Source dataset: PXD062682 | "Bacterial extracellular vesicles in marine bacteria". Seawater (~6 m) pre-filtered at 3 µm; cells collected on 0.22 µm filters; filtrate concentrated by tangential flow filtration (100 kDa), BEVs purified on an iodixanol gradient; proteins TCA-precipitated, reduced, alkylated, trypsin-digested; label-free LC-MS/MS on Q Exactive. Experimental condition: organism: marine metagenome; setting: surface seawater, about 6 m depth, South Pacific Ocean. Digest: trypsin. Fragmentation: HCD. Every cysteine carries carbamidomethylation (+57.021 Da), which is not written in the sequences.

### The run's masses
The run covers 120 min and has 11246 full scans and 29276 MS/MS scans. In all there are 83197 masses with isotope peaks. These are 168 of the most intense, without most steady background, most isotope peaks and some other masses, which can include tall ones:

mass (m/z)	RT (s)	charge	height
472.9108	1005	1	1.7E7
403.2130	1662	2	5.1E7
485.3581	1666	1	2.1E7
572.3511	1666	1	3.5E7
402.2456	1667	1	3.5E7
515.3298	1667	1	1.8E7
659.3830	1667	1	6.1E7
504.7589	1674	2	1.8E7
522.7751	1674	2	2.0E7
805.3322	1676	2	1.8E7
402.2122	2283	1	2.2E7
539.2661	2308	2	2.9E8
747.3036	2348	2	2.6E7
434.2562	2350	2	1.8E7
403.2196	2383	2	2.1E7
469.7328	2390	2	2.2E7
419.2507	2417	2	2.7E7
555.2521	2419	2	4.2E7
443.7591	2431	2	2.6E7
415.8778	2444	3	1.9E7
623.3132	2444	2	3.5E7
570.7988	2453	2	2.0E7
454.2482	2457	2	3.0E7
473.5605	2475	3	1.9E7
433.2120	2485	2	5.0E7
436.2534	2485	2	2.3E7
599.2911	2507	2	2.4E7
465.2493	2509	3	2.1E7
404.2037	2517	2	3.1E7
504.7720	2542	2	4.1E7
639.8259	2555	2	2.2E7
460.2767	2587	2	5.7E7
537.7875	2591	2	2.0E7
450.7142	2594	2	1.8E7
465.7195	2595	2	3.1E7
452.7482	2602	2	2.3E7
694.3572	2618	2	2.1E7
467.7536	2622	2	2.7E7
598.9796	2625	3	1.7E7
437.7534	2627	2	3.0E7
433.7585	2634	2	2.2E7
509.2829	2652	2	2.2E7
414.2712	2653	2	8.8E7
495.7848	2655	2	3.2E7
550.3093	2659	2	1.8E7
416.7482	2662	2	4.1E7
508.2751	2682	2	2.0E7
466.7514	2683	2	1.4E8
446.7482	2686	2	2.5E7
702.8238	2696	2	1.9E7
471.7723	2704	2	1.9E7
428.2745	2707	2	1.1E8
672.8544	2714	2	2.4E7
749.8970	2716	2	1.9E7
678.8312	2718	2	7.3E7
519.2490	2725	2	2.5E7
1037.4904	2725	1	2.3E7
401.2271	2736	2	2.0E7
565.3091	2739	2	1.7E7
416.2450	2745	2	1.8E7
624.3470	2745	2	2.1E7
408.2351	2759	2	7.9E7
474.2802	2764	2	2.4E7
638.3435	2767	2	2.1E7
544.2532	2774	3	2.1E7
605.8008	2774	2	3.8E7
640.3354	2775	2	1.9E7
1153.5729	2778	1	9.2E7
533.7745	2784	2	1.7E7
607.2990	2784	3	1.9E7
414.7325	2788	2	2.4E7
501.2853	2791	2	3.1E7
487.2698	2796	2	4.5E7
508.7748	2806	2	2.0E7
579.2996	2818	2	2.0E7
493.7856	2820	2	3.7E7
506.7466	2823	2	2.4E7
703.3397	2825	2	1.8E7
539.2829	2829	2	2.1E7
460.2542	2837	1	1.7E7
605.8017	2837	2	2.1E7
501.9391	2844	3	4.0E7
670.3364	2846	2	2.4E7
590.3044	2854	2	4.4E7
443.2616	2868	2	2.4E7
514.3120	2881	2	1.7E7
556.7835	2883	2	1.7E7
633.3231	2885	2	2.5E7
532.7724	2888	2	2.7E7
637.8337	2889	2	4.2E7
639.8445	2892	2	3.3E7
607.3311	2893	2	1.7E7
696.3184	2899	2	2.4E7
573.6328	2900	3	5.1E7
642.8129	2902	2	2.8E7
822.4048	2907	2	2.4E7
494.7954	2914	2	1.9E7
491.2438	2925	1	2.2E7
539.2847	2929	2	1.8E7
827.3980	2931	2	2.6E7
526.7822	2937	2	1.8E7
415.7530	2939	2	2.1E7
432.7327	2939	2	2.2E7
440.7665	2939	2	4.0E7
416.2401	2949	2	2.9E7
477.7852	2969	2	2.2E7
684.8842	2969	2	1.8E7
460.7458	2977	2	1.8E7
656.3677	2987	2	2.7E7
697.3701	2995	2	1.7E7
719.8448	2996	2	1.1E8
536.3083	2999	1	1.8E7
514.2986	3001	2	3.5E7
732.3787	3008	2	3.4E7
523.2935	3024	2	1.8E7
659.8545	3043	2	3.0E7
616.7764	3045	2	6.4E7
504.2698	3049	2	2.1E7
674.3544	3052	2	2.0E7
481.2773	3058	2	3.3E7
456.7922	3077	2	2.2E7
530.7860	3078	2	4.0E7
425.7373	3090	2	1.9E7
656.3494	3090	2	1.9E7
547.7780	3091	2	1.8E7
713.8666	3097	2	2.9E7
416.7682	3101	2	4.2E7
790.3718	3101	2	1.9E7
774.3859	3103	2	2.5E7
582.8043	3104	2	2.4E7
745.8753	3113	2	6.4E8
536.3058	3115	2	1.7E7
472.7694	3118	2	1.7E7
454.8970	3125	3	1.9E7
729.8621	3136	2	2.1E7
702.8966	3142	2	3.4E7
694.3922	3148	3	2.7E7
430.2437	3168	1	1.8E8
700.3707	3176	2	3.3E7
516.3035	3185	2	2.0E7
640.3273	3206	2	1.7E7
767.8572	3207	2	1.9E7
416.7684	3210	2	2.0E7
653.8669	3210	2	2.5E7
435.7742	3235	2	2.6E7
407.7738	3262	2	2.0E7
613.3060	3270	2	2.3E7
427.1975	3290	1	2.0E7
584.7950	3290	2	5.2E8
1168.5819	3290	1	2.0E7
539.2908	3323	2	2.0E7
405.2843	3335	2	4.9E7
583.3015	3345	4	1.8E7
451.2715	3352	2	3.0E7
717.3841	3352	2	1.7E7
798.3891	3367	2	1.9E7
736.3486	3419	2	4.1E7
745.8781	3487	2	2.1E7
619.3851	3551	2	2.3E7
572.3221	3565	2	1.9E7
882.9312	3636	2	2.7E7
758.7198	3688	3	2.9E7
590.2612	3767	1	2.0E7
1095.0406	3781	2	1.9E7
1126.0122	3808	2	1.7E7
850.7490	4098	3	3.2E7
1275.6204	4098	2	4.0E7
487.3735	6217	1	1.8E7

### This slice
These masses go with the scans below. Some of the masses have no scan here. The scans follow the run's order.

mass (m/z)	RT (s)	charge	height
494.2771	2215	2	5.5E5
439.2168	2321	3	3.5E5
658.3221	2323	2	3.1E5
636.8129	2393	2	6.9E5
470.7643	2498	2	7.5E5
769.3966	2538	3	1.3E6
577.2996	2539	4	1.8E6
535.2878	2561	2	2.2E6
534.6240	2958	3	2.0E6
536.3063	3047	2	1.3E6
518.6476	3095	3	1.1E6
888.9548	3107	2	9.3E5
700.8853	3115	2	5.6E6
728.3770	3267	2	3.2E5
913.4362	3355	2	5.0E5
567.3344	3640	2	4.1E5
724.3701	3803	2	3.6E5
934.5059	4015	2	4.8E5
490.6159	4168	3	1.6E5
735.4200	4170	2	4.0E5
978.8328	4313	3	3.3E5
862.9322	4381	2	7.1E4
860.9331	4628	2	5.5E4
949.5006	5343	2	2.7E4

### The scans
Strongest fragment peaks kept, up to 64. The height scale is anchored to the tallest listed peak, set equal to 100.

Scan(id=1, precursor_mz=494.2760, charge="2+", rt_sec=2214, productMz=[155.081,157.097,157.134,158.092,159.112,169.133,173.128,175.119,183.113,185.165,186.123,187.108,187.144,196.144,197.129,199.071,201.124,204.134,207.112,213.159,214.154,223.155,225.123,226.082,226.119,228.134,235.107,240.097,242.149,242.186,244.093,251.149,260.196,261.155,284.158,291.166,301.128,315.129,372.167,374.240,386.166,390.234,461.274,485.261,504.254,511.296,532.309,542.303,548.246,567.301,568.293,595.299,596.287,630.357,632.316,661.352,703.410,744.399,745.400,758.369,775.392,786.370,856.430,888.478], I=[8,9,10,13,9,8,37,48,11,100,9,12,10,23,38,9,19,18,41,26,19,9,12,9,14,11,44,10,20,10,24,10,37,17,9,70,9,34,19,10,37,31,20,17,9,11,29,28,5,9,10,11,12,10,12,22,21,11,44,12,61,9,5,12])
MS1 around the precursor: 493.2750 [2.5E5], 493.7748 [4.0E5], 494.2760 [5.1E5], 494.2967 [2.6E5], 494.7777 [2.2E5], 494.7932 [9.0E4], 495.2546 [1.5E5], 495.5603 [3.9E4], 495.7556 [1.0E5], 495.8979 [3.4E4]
Putative peptide: VLNEAAVSGK [0.99]
Peak assignments: a2 at 185.165, y2-H2O at 186.123, y2-NH3 at 187.108, y2 at 204.134, b2 at 213.159, AAV internal at 242.149, y3 at 291.166, NEA internal at 315.129, NEAA internal at 386.166, y4 at 390.234, y5 at 461.274, y6 at 532.309, y7 at 661.352, y8-NH3 at 758.369, y8 at 775.392, y9 at 888.478

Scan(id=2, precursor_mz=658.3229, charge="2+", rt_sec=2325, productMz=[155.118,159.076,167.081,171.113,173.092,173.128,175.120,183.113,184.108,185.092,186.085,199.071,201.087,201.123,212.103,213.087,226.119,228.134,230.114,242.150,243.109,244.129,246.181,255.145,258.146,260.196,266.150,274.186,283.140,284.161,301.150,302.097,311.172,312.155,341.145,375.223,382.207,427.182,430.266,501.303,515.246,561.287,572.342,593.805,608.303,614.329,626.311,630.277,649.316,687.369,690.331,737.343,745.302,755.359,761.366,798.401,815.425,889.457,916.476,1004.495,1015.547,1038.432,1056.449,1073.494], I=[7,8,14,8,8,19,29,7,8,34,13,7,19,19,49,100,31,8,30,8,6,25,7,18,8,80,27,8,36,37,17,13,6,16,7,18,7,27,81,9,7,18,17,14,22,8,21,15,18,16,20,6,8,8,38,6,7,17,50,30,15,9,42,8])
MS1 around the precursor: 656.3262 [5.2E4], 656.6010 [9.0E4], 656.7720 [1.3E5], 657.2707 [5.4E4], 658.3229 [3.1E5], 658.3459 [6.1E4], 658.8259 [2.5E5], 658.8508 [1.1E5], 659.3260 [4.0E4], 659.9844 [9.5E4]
Putative peptide: [+26.0157]-EGVDKAEADDIK [0.85] or another sequence or form [0.15]
Peak assignments: AE-CO internal at 173.092, a2 at 185.092, AE internal at 201.087, b2 at 213.087, DK internal at 244.129, y2 at 260.196, a3 at 284.161, ADD internal at 302.097, b3 at 312.155, y3 at 375.223, b4 at 427.182, y5 at 561.287, b6-H2O at 608.303, b6 at 626.311, p-H2O 2+ at 649.316, y6 at 690.331, b7-H2O at 737.343, b7 at 755.359, y7 at 761.366, y8 at 889.457, y9 at 1004.495, b10-H2O at 1038.432, b10 at 1056.449

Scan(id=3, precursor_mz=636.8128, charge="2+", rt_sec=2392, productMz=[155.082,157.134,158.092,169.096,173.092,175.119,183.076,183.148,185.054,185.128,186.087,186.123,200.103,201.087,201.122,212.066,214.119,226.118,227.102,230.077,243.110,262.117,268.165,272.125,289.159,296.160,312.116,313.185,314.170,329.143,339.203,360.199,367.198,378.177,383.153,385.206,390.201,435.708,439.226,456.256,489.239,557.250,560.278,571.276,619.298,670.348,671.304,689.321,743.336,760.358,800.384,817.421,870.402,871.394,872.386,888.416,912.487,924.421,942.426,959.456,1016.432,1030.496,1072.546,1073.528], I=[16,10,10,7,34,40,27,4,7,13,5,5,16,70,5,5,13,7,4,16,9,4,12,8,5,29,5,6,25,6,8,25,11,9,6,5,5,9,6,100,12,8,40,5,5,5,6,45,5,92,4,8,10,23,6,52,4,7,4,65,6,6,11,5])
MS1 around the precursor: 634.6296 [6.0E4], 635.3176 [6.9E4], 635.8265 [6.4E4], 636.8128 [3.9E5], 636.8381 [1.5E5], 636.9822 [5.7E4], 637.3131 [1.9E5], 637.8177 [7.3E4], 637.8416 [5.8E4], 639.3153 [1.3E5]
Putative peptide: EALAQAEAEANR [0.99]
Peak assignments: AL-CO internal at 157.134, y1-NH3 at 158.092, a2 at 173.092, y1 at 175.119, b2-H2O at 183.076, AL internal at 185.128, AN internal at 186.087, AQ internal at 200.103, b2 at 201.087, AEA internal at 272.125, y2 at 289.159, b3-H2O at 296.160, LAQ internal at 313.185, b3 at 314.170, QAE internal at 329.143, y3 at 360.199, b4-H2O at 367.198, b4 at 385.206, y8-H2O 2+ at 435.708, y4 at 489.239, y5 at 560.278, y6-H2O at 671.304, y6 at 689.321, y7-NH3 at 743.336, y7 at 760.358, y8-H2O at 870.402, y8-NH3 at 871.394, y8 at 888.416, y9-NH3 at 942.426, y9 at 959.456, y10 at 1072.546

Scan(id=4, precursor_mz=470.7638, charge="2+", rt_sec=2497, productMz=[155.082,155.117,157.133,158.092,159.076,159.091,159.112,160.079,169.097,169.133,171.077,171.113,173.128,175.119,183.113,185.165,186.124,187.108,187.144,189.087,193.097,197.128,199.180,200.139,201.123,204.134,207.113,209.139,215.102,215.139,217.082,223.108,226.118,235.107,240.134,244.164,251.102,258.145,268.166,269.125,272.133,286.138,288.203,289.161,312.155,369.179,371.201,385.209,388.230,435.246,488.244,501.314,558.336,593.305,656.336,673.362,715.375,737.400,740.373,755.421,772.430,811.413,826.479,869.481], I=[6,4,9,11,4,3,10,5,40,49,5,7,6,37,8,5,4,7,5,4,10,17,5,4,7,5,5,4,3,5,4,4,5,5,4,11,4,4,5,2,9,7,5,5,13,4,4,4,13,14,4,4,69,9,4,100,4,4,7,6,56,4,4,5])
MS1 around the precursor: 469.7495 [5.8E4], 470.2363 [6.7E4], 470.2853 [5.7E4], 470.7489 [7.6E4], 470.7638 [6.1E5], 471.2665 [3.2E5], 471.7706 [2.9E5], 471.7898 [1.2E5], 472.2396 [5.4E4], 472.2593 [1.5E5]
Putative peptide: APVDGIVNR [0.99]
Peak assignments: y1-NH3 at 158.092, b2 at 169.097, PV-CO internal at 169.133, GI internal at 171.113, y1 at 175.119, VD-CO internal at 187.108, PV internal at 197.128, VD internal at 215.102, b3 at 268.166, y2-NH3 at 272.133, DGI internal at 286.138, y2 at 289.161, PVD internal at 312.155, PVDG internal at 369.179, y3-NH3 at 371.201, VDGI internal at 385.209, y3 at 388.230, y8 2+ at 435.246, y4 at 501.314, y5 at 558.336, y6-NH3 at 656.336, y6 at 673.362, y7 at 772.430, y8 at 869.481

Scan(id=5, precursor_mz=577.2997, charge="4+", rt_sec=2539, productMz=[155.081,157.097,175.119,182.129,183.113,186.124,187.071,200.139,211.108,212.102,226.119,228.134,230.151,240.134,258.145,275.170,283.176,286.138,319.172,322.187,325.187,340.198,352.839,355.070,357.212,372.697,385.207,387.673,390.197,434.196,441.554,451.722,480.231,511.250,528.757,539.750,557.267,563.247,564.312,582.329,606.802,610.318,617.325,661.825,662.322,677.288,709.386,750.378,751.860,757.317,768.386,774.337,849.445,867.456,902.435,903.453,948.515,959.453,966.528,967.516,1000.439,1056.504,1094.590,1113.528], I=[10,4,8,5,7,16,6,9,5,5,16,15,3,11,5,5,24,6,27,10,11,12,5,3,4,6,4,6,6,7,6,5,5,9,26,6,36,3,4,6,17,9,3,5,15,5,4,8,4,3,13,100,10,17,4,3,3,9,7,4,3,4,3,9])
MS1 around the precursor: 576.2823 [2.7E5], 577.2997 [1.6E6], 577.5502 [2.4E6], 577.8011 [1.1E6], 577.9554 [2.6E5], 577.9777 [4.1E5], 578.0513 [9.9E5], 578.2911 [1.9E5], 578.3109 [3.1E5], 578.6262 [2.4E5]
Putative peptide: EKPQVGEVVQVGPGKPNEDGSR [0.99]
Peak assignments: GP internal at 155.081, VG internal at 157.097, y1 at 175.119, GK internal at 186.124, GE internal at 187.071, QV-CO internal at 200.139, PN internal at 212.102, PQ internal at 226.119, QV internal at 228.134, a2 at 230.151, b2-H2O at 240.134, b2 at 258.145, PGK internal at 283.176, VGE internal at 286.138, y3 at 319.172, PQV internal at 325.187, KPN internal at 340.198, y10 3+ at 352.839, VGEV internal at 385.207, y7 2+ at 387.673, y4 at 434.196, y8 2+ at 451.722, y9 2+ at 480.231, PQVGE internal at 511.250, y10 2+ at 528.757, y11 2+ at 557.267, y5 at 563.247, b5-H2O at 564.312, b5 at 582.329, y12 2+ at 606.802, PQVGEV internal at 610.318, b12-NH3 2+ at 617.325, y13-H2O 2+ at 661.825, y13-NH3 2+ at 662.322, y6 at 677.288, b7-H2O at 750.378, y7-NH3 at 757.317, b7 at 768.386, y7 at 774.337, b8-H2O at 849.445, b8 at 867.456, y8 at 902.435, y18-H2O 2+ at 903.453, b9-H2O at 948.515, y9 at 959.453, b9 at 966.528, y10 at 1056.504, b10 at 1094.590, y11 at 1113.528

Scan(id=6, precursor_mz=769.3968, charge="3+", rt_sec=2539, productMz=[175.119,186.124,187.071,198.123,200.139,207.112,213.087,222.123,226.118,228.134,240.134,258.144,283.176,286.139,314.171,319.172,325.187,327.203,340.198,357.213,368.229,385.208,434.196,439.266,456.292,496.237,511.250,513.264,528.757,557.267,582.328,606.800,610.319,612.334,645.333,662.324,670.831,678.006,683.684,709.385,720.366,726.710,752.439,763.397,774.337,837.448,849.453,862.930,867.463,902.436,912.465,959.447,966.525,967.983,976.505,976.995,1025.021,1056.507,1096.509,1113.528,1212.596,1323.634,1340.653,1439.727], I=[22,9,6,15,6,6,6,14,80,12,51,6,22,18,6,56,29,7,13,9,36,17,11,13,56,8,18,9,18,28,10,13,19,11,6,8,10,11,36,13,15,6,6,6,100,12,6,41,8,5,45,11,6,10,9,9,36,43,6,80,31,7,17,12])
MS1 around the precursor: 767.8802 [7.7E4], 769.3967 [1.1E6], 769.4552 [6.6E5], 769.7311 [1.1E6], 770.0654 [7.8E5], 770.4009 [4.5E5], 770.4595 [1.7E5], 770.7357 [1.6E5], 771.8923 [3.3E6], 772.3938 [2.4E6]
The same neutral mass as scan 5, at another charge and at about the same time. Recurring here: scan 5's y7, y8, y9, y10, y10 2+, y11, y11 2+ and y12 2+.
Putative peptide: EKPQVGEVVQVGPGKPNEDGSR [0.99]
Peak assignments: y1 at 175.119, GK internal at 186.124, GE internal at 187.071, PQ-CO internal at 198.123, QV-CO internal at 200.139, PQ internal at 226.118, QV internal at 228.134, b2-H2O at 240.134, b2 at 258.144, PGK internal at 283.176, VGE internal at 286.139, y3 at 319.172, PQV internal at 325.187, a3 at 327.203, KPN internal at 340.198, VGEV internal at 385.208, y4 at 434.196, PQVGE internal at 511.250, y10 2+ at 528.757, y11 2+ at 557.267, b5 at 582.328, y12 2+ at 606.800, PQVGEV internal at 610.319, y13-NH3 2+ at 662.324, y13 2+ at 670.831, y20 3+ at 683.684, y14 2+ at 720.366, p-H2O 3+ at 763.397, y7 at 774.337, b8-H2O at 849.453, y17 2+ at 862.930, b8 at 867.463, y8 at 902.436, y18 2+ at 912.465, y9 at 959.447, b9 at 966.525, y19-NH3 2+ at 967.983, y20 2+ at 1025.021, y10 at 1056.507, y11-NH3 at 1096.509, y11 at 1113.528, y12 at 1212.596, y13-NH3 at 1323.634, y13 at 1340.653, y14 at 1439.727

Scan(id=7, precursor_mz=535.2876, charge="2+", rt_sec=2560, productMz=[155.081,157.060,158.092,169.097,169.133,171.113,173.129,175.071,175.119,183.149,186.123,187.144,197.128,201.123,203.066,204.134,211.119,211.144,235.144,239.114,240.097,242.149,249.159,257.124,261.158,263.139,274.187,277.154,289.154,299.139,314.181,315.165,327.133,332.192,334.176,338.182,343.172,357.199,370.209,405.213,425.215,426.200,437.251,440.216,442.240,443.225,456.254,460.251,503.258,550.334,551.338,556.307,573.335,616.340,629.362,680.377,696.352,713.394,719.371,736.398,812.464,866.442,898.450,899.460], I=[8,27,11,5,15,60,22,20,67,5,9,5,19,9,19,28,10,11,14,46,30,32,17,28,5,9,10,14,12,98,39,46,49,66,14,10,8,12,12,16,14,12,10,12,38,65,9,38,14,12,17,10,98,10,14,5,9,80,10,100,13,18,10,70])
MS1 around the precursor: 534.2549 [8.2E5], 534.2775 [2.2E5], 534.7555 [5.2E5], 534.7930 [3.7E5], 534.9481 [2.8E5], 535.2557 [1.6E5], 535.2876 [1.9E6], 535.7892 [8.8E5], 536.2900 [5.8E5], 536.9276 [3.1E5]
Putative peptide: AVYYLQQGK [0.99]
Peak assignments: b2 at 171.113, y2-H2O at 186.123, y2 at 204.134, y3-H2O at 314.181, y3-NH3 at 315.165, y3 at 332.192, b3 at 334.176, LQQ internal at 370.209, YLQ internal at 405.213, VYY internal at 426.200, YYL internal at 440.216, y4-H2O at 442.240, y4-NH3 at 443.225, y4 at 460.251, y5-NH3 at 556.307, y5 at 573.335, y6-NH3 at 719.371, y6 at 736.398, b7 at 866.442, y7 at 899.460

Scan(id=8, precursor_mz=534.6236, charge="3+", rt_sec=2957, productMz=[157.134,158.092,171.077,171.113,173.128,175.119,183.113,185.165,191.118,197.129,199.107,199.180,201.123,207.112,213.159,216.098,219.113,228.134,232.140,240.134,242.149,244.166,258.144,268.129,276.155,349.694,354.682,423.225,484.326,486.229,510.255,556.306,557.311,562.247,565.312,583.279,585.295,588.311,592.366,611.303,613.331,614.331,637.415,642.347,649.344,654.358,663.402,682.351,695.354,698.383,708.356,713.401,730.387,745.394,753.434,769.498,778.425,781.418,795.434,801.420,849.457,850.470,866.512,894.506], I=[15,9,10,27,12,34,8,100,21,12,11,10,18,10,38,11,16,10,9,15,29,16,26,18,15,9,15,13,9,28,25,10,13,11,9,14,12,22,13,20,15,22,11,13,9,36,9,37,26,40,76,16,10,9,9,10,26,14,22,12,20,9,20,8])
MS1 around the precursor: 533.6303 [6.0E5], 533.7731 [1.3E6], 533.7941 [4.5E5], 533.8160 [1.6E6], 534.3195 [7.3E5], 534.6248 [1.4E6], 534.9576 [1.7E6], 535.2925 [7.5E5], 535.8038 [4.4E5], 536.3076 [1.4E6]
Putative peptide: IVVDRDPVPTSFEK [0.99]
Peak assignments: a2 at 185.165, b2 at 213.159, y2-H2O at 258.144, y2 at 276.155, b6 2+ at 349.694, y6 2+ at 354.682, y3 at 423.225, VDRD internal at 486.229, y4 at 510.255, PTSFE internal at 562.247, y10 2+ at 588.311, y5 at 611.303, y12 2+ at 695.354, b6 at 698.383, y6 at 708.356, b7 at 795.434, a8 at 866.512, b8 at 894.506

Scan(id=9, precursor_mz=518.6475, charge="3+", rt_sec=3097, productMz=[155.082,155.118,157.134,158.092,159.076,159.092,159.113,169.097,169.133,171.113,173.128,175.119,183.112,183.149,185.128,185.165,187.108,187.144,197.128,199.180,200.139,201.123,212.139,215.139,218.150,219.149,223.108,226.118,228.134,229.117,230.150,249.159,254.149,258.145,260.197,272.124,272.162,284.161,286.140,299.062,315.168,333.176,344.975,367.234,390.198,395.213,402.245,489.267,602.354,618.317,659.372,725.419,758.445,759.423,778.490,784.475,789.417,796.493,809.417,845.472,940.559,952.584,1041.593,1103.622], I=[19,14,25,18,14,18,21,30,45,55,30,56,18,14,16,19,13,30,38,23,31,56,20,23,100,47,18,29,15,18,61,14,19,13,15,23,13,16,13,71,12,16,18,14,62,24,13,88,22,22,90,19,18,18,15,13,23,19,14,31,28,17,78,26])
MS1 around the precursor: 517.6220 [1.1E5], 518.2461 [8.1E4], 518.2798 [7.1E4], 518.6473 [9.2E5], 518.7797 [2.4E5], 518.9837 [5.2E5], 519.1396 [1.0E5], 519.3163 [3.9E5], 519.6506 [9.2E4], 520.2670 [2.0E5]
Putative peptide: IGLTKPVSVGIVGDAK [0.99]
Peak assignments: b2 at 171.113, y2-H2O at 200.139, y2-NH3 at 201.123, y2 at 218.150, GLT-H2O internal at 254.149, VGD internal at 272.124, GLT internal at 272.162, PVS internal at 284.161, y3-H2O at 315.168, y3 at 333.176, b4-H2O at 367.234, y4 at 390.198, y5 at 489.267, y6 at 602.354, y7 at 659.372, y8 at 758.445, b8 at 796.493, y9 at 845.472, b10 at 952.584, y11 at 1041.593

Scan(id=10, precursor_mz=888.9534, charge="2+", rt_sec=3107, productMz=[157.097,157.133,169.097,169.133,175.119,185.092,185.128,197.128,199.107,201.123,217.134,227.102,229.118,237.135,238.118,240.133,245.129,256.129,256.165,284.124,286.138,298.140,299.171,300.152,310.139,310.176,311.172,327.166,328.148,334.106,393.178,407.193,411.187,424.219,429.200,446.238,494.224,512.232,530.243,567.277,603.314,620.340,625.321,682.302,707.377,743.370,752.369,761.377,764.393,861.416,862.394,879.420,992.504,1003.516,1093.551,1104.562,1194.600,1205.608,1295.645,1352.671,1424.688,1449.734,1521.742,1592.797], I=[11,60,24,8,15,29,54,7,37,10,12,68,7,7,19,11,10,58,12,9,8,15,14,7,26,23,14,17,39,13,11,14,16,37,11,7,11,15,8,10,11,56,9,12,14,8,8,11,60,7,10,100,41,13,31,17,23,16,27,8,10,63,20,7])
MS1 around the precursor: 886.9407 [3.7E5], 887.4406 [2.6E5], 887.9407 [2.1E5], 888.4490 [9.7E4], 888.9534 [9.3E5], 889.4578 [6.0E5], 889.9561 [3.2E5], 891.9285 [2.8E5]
Putative peptide: TPAGPFTTSTLQQEAAR via the M+1 peak [0.80] or TPGAPFTTSTLQQEAAR via the M+1 peak [0.15]
Peak assignments (best match): y1 at 175.119, b2 at 199.107, a4 at 299.171, b4 at 327.166, b5 at 424.219, y4 at 446.238, y11 2+ at 603.314, y9 at 1003.516, y10 at 1104.562, y11 at 1205.608, y12 at 1352.671, y13 at 1449.734

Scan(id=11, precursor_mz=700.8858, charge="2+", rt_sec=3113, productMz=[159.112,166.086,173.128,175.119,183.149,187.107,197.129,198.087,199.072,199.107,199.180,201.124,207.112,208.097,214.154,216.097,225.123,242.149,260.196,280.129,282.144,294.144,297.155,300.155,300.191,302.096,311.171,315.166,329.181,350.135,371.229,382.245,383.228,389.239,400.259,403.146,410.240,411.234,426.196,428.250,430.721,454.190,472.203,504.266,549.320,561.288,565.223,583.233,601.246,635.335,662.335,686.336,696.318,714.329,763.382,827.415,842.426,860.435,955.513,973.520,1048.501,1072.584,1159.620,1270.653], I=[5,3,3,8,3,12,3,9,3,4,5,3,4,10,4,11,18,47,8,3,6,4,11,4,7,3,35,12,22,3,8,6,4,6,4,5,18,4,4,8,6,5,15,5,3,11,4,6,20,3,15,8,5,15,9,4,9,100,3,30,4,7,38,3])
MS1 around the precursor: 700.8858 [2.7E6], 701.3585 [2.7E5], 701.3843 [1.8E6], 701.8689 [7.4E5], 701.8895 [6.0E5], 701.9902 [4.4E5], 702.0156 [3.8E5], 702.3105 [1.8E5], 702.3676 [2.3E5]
Putative peptide: IQSVLPTTGDEIK [0.99]
Peak assignments: SV-CO internal at 159.112, SV internal at 187.107, QS-H2O internal at 198.087, PT internal at 199.107, a2 at 214.154, QS internal at 216.097, b2-NH3 at 225.123, b2 at 242.149, y2 at 260.196, PTT-H2O internal at 282.144, QSV-H2O internal at 297.155, PTT internal at 300.155, SVL internal at 300.191, GDE internal at 302.096, b3-H2O at 311.171, QSV internal at 315.166, b3 at 329.181, y3-H2O at 371.229, y3 at 389.239, TGDE internal at 403.146, b4-H2O at 410.240, b4 at 428.250, y8 2+ at 430.721, PTTGD internal at 472.203, y4 at 504.266, y5 at 561.288, PTTGDE internal at 601.246, y12-H2O 2+ at 635.335, y6 at 662.335, y7 at 763.382, y8-H2O at 842.426, y8 at 860.435, y9-H2O at 955.513, y9 at 973.520, y10 at 1072.584, y11 at 1159.620, y12-NH3 at 1270.653

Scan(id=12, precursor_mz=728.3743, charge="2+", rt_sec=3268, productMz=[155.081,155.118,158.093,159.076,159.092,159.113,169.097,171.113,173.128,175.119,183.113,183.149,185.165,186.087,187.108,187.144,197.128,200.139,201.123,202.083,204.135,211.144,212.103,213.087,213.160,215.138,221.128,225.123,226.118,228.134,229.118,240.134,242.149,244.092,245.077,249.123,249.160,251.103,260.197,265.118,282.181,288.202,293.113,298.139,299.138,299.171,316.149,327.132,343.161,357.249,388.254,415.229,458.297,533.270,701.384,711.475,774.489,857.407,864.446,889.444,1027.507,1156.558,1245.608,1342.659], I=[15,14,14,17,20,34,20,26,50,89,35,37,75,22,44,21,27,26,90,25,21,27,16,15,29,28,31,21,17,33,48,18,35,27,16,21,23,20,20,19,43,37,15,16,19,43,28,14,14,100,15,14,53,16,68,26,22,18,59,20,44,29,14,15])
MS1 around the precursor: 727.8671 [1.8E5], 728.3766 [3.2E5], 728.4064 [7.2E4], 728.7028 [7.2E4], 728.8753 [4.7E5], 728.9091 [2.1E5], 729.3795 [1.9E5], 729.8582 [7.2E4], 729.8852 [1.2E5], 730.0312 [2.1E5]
Putative peptide: ISVEYYGADTPLK [0.99]
Peak assignments: a2 at 173.128, b2-H2O at 183.113, b2 at 201.123, GAD internal at 244.092, y2 at 260.197, b3-H2O at 282.181, SVE-H2O internal at 298.139, SVE internal at 316.149, y3 at 357.249, y4 at 458.297, y7 at 701.384, y8 at 864.446, y9 at 1027.507, y10 at 1156.558, y12 at 1342.659

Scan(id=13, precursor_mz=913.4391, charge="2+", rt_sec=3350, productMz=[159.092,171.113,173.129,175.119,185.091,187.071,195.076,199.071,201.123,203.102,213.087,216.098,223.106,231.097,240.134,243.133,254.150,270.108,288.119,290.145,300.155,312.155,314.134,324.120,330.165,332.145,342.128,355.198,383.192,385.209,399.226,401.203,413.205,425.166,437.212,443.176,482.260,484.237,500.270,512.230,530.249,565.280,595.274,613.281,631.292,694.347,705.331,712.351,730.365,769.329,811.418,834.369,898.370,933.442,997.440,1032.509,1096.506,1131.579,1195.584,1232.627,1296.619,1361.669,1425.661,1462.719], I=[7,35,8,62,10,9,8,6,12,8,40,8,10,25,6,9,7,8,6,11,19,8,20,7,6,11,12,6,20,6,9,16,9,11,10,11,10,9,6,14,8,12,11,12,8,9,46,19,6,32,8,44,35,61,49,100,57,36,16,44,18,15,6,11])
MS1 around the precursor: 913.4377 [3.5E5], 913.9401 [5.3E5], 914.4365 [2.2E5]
Putative peptide: GLETETVVVEGM[+15.9949]QFDR [0.99]
Peak assignments: b2 at 171.113, TV-CO internal at 173.129, y1 at 175.119, EG internal at 187.071, TV internal at 201.123, ET-CO internal at 203.102, ET-H2O internal at 213.087, ET internal at 231.097, LE internal at 243.133, y2 at 290.145, b3 at 300.155, ETV-H2O internal at 312.155, TET-H2O internal at 314.134, ETV internal at 330.165, TET internal at 332.145, b4-H2O at 383.192, VVEG internal at 385.209, b4 at 401.203, y3 at 437.212, b5-H2O at 512.230, b5 at 530.249, b6-H2O at 613.281, b6 at 631.292, y6-CH4SO at 705.331, b7-H2O at 712.351, b7 at 730.365, y6 at 769.329, b8-H2O at 811.418, y7-CH4SO at 834.369, y7 at 898.370, y8-CH4SO at 933.442, y8 at 997.440, y9-CH4SO at 1032.509, y9 at 1096.506, y10-CH4SO at 1131.579, y10 at 1195.584, y11-CH4SO at 1232.627, y11 at 1296.619, y12-CH4SO at 1361.669, y12 at 1425.661, y13-CH4SO at 1462.719

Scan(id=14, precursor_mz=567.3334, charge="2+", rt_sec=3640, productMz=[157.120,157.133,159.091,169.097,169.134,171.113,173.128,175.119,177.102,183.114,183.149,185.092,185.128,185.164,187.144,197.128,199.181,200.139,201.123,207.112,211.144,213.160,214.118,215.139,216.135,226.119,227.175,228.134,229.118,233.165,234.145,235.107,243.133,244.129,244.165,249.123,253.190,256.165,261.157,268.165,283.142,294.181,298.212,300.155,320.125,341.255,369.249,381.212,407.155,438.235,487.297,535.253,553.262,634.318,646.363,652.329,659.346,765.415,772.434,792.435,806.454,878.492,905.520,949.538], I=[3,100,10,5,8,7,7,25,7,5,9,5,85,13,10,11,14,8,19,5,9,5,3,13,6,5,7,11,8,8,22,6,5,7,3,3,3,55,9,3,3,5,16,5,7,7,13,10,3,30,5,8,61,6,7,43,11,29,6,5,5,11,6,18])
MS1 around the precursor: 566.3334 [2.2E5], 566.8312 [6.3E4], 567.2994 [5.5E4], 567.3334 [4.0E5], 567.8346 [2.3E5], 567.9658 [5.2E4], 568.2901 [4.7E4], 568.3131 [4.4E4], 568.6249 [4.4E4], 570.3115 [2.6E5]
Putative peptide: AIALIVN[+0.9840]GFSK [0.99]
Peak assignments: a2 at 157.133, b2 at 185.128, IV-CO internal at 185.164, LI-CO internal at 199.181, FS-CO internal at 207.112, IV internal at 213.160, y2-H2O at 216.135, LI internal at 227.175, y2 at 234.145, FS internal at 235.107, b3 at 256.165, IAL internal at 298.212, N[+0.9840]GF internal at 320.125, a4 at 341.255, b4 at 369.249, y3 at 381.212, N[+0.9840]GFS internal at 407.155, y4 at 438.235, y5-H2O at 535.253, y5 at 553.262, y6-H2O at 634.318, y6 at 652.329, y7 at 765.415, y8 at 878.492, y9 at 949.538

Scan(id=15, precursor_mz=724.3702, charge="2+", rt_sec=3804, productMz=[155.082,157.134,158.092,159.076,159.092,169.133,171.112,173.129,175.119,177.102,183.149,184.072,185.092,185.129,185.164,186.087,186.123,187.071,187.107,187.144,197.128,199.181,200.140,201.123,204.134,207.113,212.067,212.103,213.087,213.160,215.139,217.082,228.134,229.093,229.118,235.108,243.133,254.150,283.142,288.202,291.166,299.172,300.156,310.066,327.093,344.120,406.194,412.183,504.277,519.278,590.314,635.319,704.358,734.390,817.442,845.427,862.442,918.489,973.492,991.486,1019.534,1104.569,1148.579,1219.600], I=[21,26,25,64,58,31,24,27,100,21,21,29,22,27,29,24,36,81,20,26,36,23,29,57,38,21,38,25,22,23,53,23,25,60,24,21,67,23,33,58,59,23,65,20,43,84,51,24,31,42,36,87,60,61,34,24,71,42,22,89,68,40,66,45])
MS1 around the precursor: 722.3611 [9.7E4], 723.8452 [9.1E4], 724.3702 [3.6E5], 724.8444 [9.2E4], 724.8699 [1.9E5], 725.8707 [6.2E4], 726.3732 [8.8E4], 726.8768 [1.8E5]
Putative peptide: DAIETTLNALDSGK [0.99]
Peak assignments: a2 at 159.076, y2-H2O at 186.123, b2 at 187.071, y2-NH3 at 187.107, y2 at 204.134, y3 at 291.166, LNA internal at 299.172, b3 at 300.156, y4 at 406.194, y5 at 519.278, y6 at 590.314, y7 at 704.358, y8 at 817.442, y9 at 918.489, y10 at 1019.534, y11 at 1148.579

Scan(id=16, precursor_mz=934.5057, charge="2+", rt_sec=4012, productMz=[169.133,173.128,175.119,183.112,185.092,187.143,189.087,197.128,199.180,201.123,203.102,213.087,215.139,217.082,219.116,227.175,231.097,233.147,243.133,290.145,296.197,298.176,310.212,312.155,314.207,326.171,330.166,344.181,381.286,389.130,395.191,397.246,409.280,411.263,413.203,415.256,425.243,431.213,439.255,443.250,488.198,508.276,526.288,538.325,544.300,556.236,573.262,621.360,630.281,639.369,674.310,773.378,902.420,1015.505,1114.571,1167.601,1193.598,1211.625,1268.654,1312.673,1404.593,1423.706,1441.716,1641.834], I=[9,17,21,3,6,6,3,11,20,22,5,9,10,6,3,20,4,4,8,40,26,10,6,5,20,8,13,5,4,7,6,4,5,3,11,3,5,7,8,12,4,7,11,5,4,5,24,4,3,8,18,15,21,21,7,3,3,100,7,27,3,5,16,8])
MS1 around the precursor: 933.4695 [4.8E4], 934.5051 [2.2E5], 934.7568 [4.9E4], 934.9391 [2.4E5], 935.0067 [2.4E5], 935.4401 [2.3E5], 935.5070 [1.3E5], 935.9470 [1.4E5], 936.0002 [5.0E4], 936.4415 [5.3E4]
Putative peptide: ILSLETPVIEVTPADDR [0.99]
Peak assignments: PV-CO internal at 169.133, LS-CO internal at 173.128, y1 at 175.119, LS-H2O internal at 183.112, PV internal at 197.128, a2 at 199.180, LS internal at 201.123, ET-CO internal at 203.102, ET-H2O internal at 213.087, LE-CO internal at 215.139, b2 at 227.175, ET internal at 231.097, LE internal at 243.133, y2 at 290.145, b3-H2O at 296.197, TPV internal at 298.176, PVI internal at 310.212, SLE-H2O internal at 312.155, b3 at 314.207, LET-H2O internal at 326.171, SLE internal at 330.166, LET internal at 344.181, b4-H2O at 409.280, TPVI internal at 411.263, SLET internal at 431.213, PVIE internal at 439.255, LSLE internal at 443.250, b5-H2O at 538.325, y5-NH3 at 556.236, y5 at 573.262, b6-H2O at 639.369, y6 at 674.310, y7 at 773.378, y8 at 902.420, y9 at 1015.505, y10 at 1114.571, y11 at 1211.625, y12 at 1312.673, y13-H2O at 1423.706, y13 at 1441.716, y15 at 1641.834

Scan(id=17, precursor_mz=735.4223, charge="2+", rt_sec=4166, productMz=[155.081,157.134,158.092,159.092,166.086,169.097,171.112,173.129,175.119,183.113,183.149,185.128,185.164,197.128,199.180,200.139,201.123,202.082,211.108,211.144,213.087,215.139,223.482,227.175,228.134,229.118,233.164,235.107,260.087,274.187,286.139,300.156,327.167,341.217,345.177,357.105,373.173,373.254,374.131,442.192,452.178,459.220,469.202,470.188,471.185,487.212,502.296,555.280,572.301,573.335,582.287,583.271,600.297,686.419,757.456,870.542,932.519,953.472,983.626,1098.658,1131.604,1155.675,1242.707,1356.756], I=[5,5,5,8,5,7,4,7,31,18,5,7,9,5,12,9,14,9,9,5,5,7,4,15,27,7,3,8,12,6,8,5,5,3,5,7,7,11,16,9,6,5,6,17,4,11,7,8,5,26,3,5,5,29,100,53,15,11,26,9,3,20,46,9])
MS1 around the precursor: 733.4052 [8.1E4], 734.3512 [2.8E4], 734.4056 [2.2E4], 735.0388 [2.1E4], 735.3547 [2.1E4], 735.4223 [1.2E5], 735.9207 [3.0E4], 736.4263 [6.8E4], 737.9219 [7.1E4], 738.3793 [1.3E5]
Putative peptide: INSGDLIAIAEVVR [0.99]
Peak assignments: IA-CO internal at 157.134, y1-NH3 at 158.092, y1 at 175.119, IA internal at 185.128, LI-CO internal at 199.180, a2 at 200.139, DL-CO internal at 201.123, NS internal at 202.082, b2-NH3 at 211.108, LI internal at 227.175, b2 at 228.134, DL internal at 229.118, SGD internal at 260.087, y2 at 274.187, GDL internal at 286.139, AEV internal at 300.156, SGDL internal at 373.173, y3 at 373.254, NSGD internal at 374.131, a5 at 459.220, b5-H2O at 469.202, b5-NH3 at 470.188, b5 at 487.212, y4 at 502.296, a6 at 572.301, y5 at 573.335, b6-H2O at 582.287, b6-NH3 at 583.271, b6 at 600.297, y6 at 686.419, y7 at 757.456, y8 at 870.542, y9 at 983.626, y10 at 1098.658, y11 at 1155.675, y12 at 1242.707, y13 at 1356.756

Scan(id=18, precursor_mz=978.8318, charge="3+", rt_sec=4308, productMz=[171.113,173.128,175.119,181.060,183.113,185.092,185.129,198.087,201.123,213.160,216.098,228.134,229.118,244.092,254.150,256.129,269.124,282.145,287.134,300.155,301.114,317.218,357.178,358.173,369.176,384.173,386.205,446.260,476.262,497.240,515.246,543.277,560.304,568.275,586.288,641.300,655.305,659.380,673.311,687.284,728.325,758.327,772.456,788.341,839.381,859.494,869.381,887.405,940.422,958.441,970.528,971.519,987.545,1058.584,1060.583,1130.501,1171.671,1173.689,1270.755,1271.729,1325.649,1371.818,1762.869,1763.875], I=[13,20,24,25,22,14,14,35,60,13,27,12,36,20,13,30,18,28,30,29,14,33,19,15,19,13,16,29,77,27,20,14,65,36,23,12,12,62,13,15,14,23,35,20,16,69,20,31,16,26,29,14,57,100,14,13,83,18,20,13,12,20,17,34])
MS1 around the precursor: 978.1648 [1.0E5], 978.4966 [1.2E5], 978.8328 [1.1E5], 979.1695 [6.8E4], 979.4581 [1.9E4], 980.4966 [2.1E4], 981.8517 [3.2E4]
Putative peptide: EVASKASDDAGDGTTTATVLAQAIVNEGLK via the M+2 peak [0.60] or another sequence or form [0.40]
Peak assignments: a2 at 201.123, b2 at 229.118, DAG internal at 244.092, b3-H2O at 282.145, b3 at 300.155, NEG internal at 301.114, y3 at 317.218, b4-H2O at 369.176, y4 at 446.260, y5-NH3 at 543.277, y5 at 560.304, y7 at 772.456

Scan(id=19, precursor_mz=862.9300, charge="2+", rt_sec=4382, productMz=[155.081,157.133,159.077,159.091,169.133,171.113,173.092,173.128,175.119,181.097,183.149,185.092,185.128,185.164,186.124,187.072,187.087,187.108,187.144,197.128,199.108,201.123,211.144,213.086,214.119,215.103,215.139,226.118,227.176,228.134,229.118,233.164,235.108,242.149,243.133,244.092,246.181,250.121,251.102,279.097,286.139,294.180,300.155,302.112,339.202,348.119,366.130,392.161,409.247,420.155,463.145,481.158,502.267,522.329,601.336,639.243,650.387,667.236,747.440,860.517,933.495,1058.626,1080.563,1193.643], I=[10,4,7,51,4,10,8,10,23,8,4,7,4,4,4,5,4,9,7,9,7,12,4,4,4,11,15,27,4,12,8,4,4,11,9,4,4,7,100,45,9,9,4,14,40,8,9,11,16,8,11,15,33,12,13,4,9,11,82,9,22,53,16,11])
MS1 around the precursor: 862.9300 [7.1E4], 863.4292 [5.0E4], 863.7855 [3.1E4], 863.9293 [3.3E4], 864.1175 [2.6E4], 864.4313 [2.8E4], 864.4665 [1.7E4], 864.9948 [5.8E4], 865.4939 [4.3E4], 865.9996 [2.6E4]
Putative peptide: DYSDWPTIPQLYVK [0.99]
Peak assignments: imm(W) at 159.091, PT-CO internal at 171.113, PT-H2O internal at 181.097, IP-CO internal at 183.149, TI-CO internal at 187.144, TI-H2O internal at 197.128, PT internal at 199.108, IP internal at 211.144, TI internal at 215.139, PQ internal at 226.118, QL internal at 242.149, y2 at 246.181, a2 at 251.102, b2 at 279.097, DW internal at 302.112, IPQ internal at 339.202, b3-H2O at 348.119, b3 at 366.130, y3 at 409.247, b4-H2O at 463.145, b4 at 481.158, PQLY internal at 502.267, y4 at 522.329, PQLYV internal at 601.336, a5 at 639.243, y5 at 650.387, b5 at 667.236, y6 at 747.440, y7 at 860.517, y9 at 1058.626

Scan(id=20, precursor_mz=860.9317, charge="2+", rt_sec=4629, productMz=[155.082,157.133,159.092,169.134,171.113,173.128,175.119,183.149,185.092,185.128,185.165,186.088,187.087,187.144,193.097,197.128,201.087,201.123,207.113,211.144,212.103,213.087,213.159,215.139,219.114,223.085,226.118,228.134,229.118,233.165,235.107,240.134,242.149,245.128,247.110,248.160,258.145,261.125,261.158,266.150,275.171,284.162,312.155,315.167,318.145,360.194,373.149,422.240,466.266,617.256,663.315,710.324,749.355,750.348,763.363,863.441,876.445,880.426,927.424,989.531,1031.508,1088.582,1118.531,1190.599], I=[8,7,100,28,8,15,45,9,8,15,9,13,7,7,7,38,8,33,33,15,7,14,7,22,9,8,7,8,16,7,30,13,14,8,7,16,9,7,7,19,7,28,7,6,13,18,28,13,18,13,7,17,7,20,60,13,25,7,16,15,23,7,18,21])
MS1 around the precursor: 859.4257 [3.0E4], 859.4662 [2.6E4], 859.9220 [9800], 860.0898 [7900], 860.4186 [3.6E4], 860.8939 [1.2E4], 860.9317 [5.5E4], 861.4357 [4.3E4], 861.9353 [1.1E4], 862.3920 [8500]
Putative peptide: ADWIM[+15.9949]VLLPDEFQK [0.99]
Peak assignments: imm(W) at 159.092, y2-NH3 at 258.145, y2 at 275.171, IM[+15.9949]V internal at 360.194, b3 at 373.149, y3 at 422.240, PDEFQ internal at 617.256, y6 at 763.363, y7 at 876.445, y8 at 989.531

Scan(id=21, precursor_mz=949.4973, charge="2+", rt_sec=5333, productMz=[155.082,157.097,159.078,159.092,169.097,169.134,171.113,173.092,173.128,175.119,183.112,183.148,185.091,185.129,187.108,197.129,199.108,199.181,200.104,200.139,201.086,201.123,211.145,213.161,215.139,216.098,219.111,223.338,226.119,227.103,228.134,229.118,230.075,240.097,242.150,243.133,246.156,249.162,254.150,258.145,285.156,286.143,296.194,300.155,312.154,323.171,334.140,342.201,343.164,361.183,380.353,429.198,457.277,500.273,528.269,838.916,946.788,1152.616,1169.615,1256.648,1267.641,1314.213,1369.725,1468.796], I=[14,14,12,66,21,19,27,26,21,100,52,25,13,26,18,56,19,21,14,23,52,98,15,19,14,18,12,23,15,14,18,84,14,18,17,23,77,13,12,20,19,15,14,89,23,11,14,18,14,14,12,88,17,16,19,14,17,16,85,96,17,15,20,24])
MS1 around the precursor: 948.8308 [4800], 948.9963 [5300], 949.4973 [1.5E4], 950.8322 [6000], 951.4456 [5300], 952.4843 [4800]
Putative peptide: DLAEVISPIEQIIDDAR via the M+1 peak [0.99]
Peak assignments: SP-CO internal at 157.097, AE-CO internal at 173.092, y1 at 175.119, PI-CO internal at 183.148, SP internal at 185.091, LA internal at 185.129, AE internal at 201.086, a2 at 201.123, PI internal at 211.145, VI internal at 213.161, IE-CO internal at 215.139, b2 at 229.118, QI internal at 242.150, IE internal at 243.133, y2 at 246.156, b3 at 300.155, EVI internal at 342.201, y3 at 361.183, b4 at 429.198, a5 at 500.273, b5 at 528.269, y10 at 1169.615, y11 at 1256.648, y12 at 1369.725, y13 at 1468.796

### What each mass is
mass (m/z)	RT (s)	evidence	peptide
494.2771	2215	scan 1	VLNEAAVSGK
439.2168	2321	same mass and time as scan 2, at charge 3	[+26.0157]-EGVDKAEADDIK
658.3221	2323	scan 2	[+26.0157]-EGVDKAEADDIK
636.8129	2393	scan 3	EALAQAEAEANR
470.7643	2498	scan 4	APVDGIVNR
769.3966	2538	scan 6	EKPQVGEVVQVGPGKPNEDGSR
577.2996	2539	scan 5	EKPQVGEVVQVGPGKPNEDGSR
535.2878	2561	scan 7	AVYYLQQGK
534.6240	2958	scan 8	IVVDRDPVPTSFEK
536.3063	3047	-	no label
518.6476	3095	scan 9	IGLTKPVSVGIVGDAK
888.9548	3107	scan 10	TPAGPFTTSTLQQEAAR via the M+1 peak (uncertain)
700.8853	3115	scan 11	IQSVLPTTGDEIK
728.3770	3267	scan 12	ISVEYYGADTPLK
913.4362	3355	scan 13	GLETETVVVEGM[+15.9949]QFDR
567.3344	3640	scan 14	AIALIVN[+0.9840]GFSK
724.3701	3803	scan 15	DAIETTLNALDSGK
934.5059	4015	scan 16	ILSLETPVIEVTPADDR
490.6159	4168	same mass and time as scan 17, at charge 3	INSGDLIAIAEVVR
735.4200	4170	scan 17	INSGDLIAIAEVVR
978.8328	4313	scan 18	EVASKASDDAGDGTTTATVLAQAIVNEGLK via the M+2 peak (uncertain)
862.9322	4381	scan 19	DYSDWPTIPQLYVK
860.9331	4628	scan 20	ADWIM[+15.9949]VLLPDEFQK
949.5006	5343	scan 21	DLAEVISPIEQIIDDAR via the M+1 peak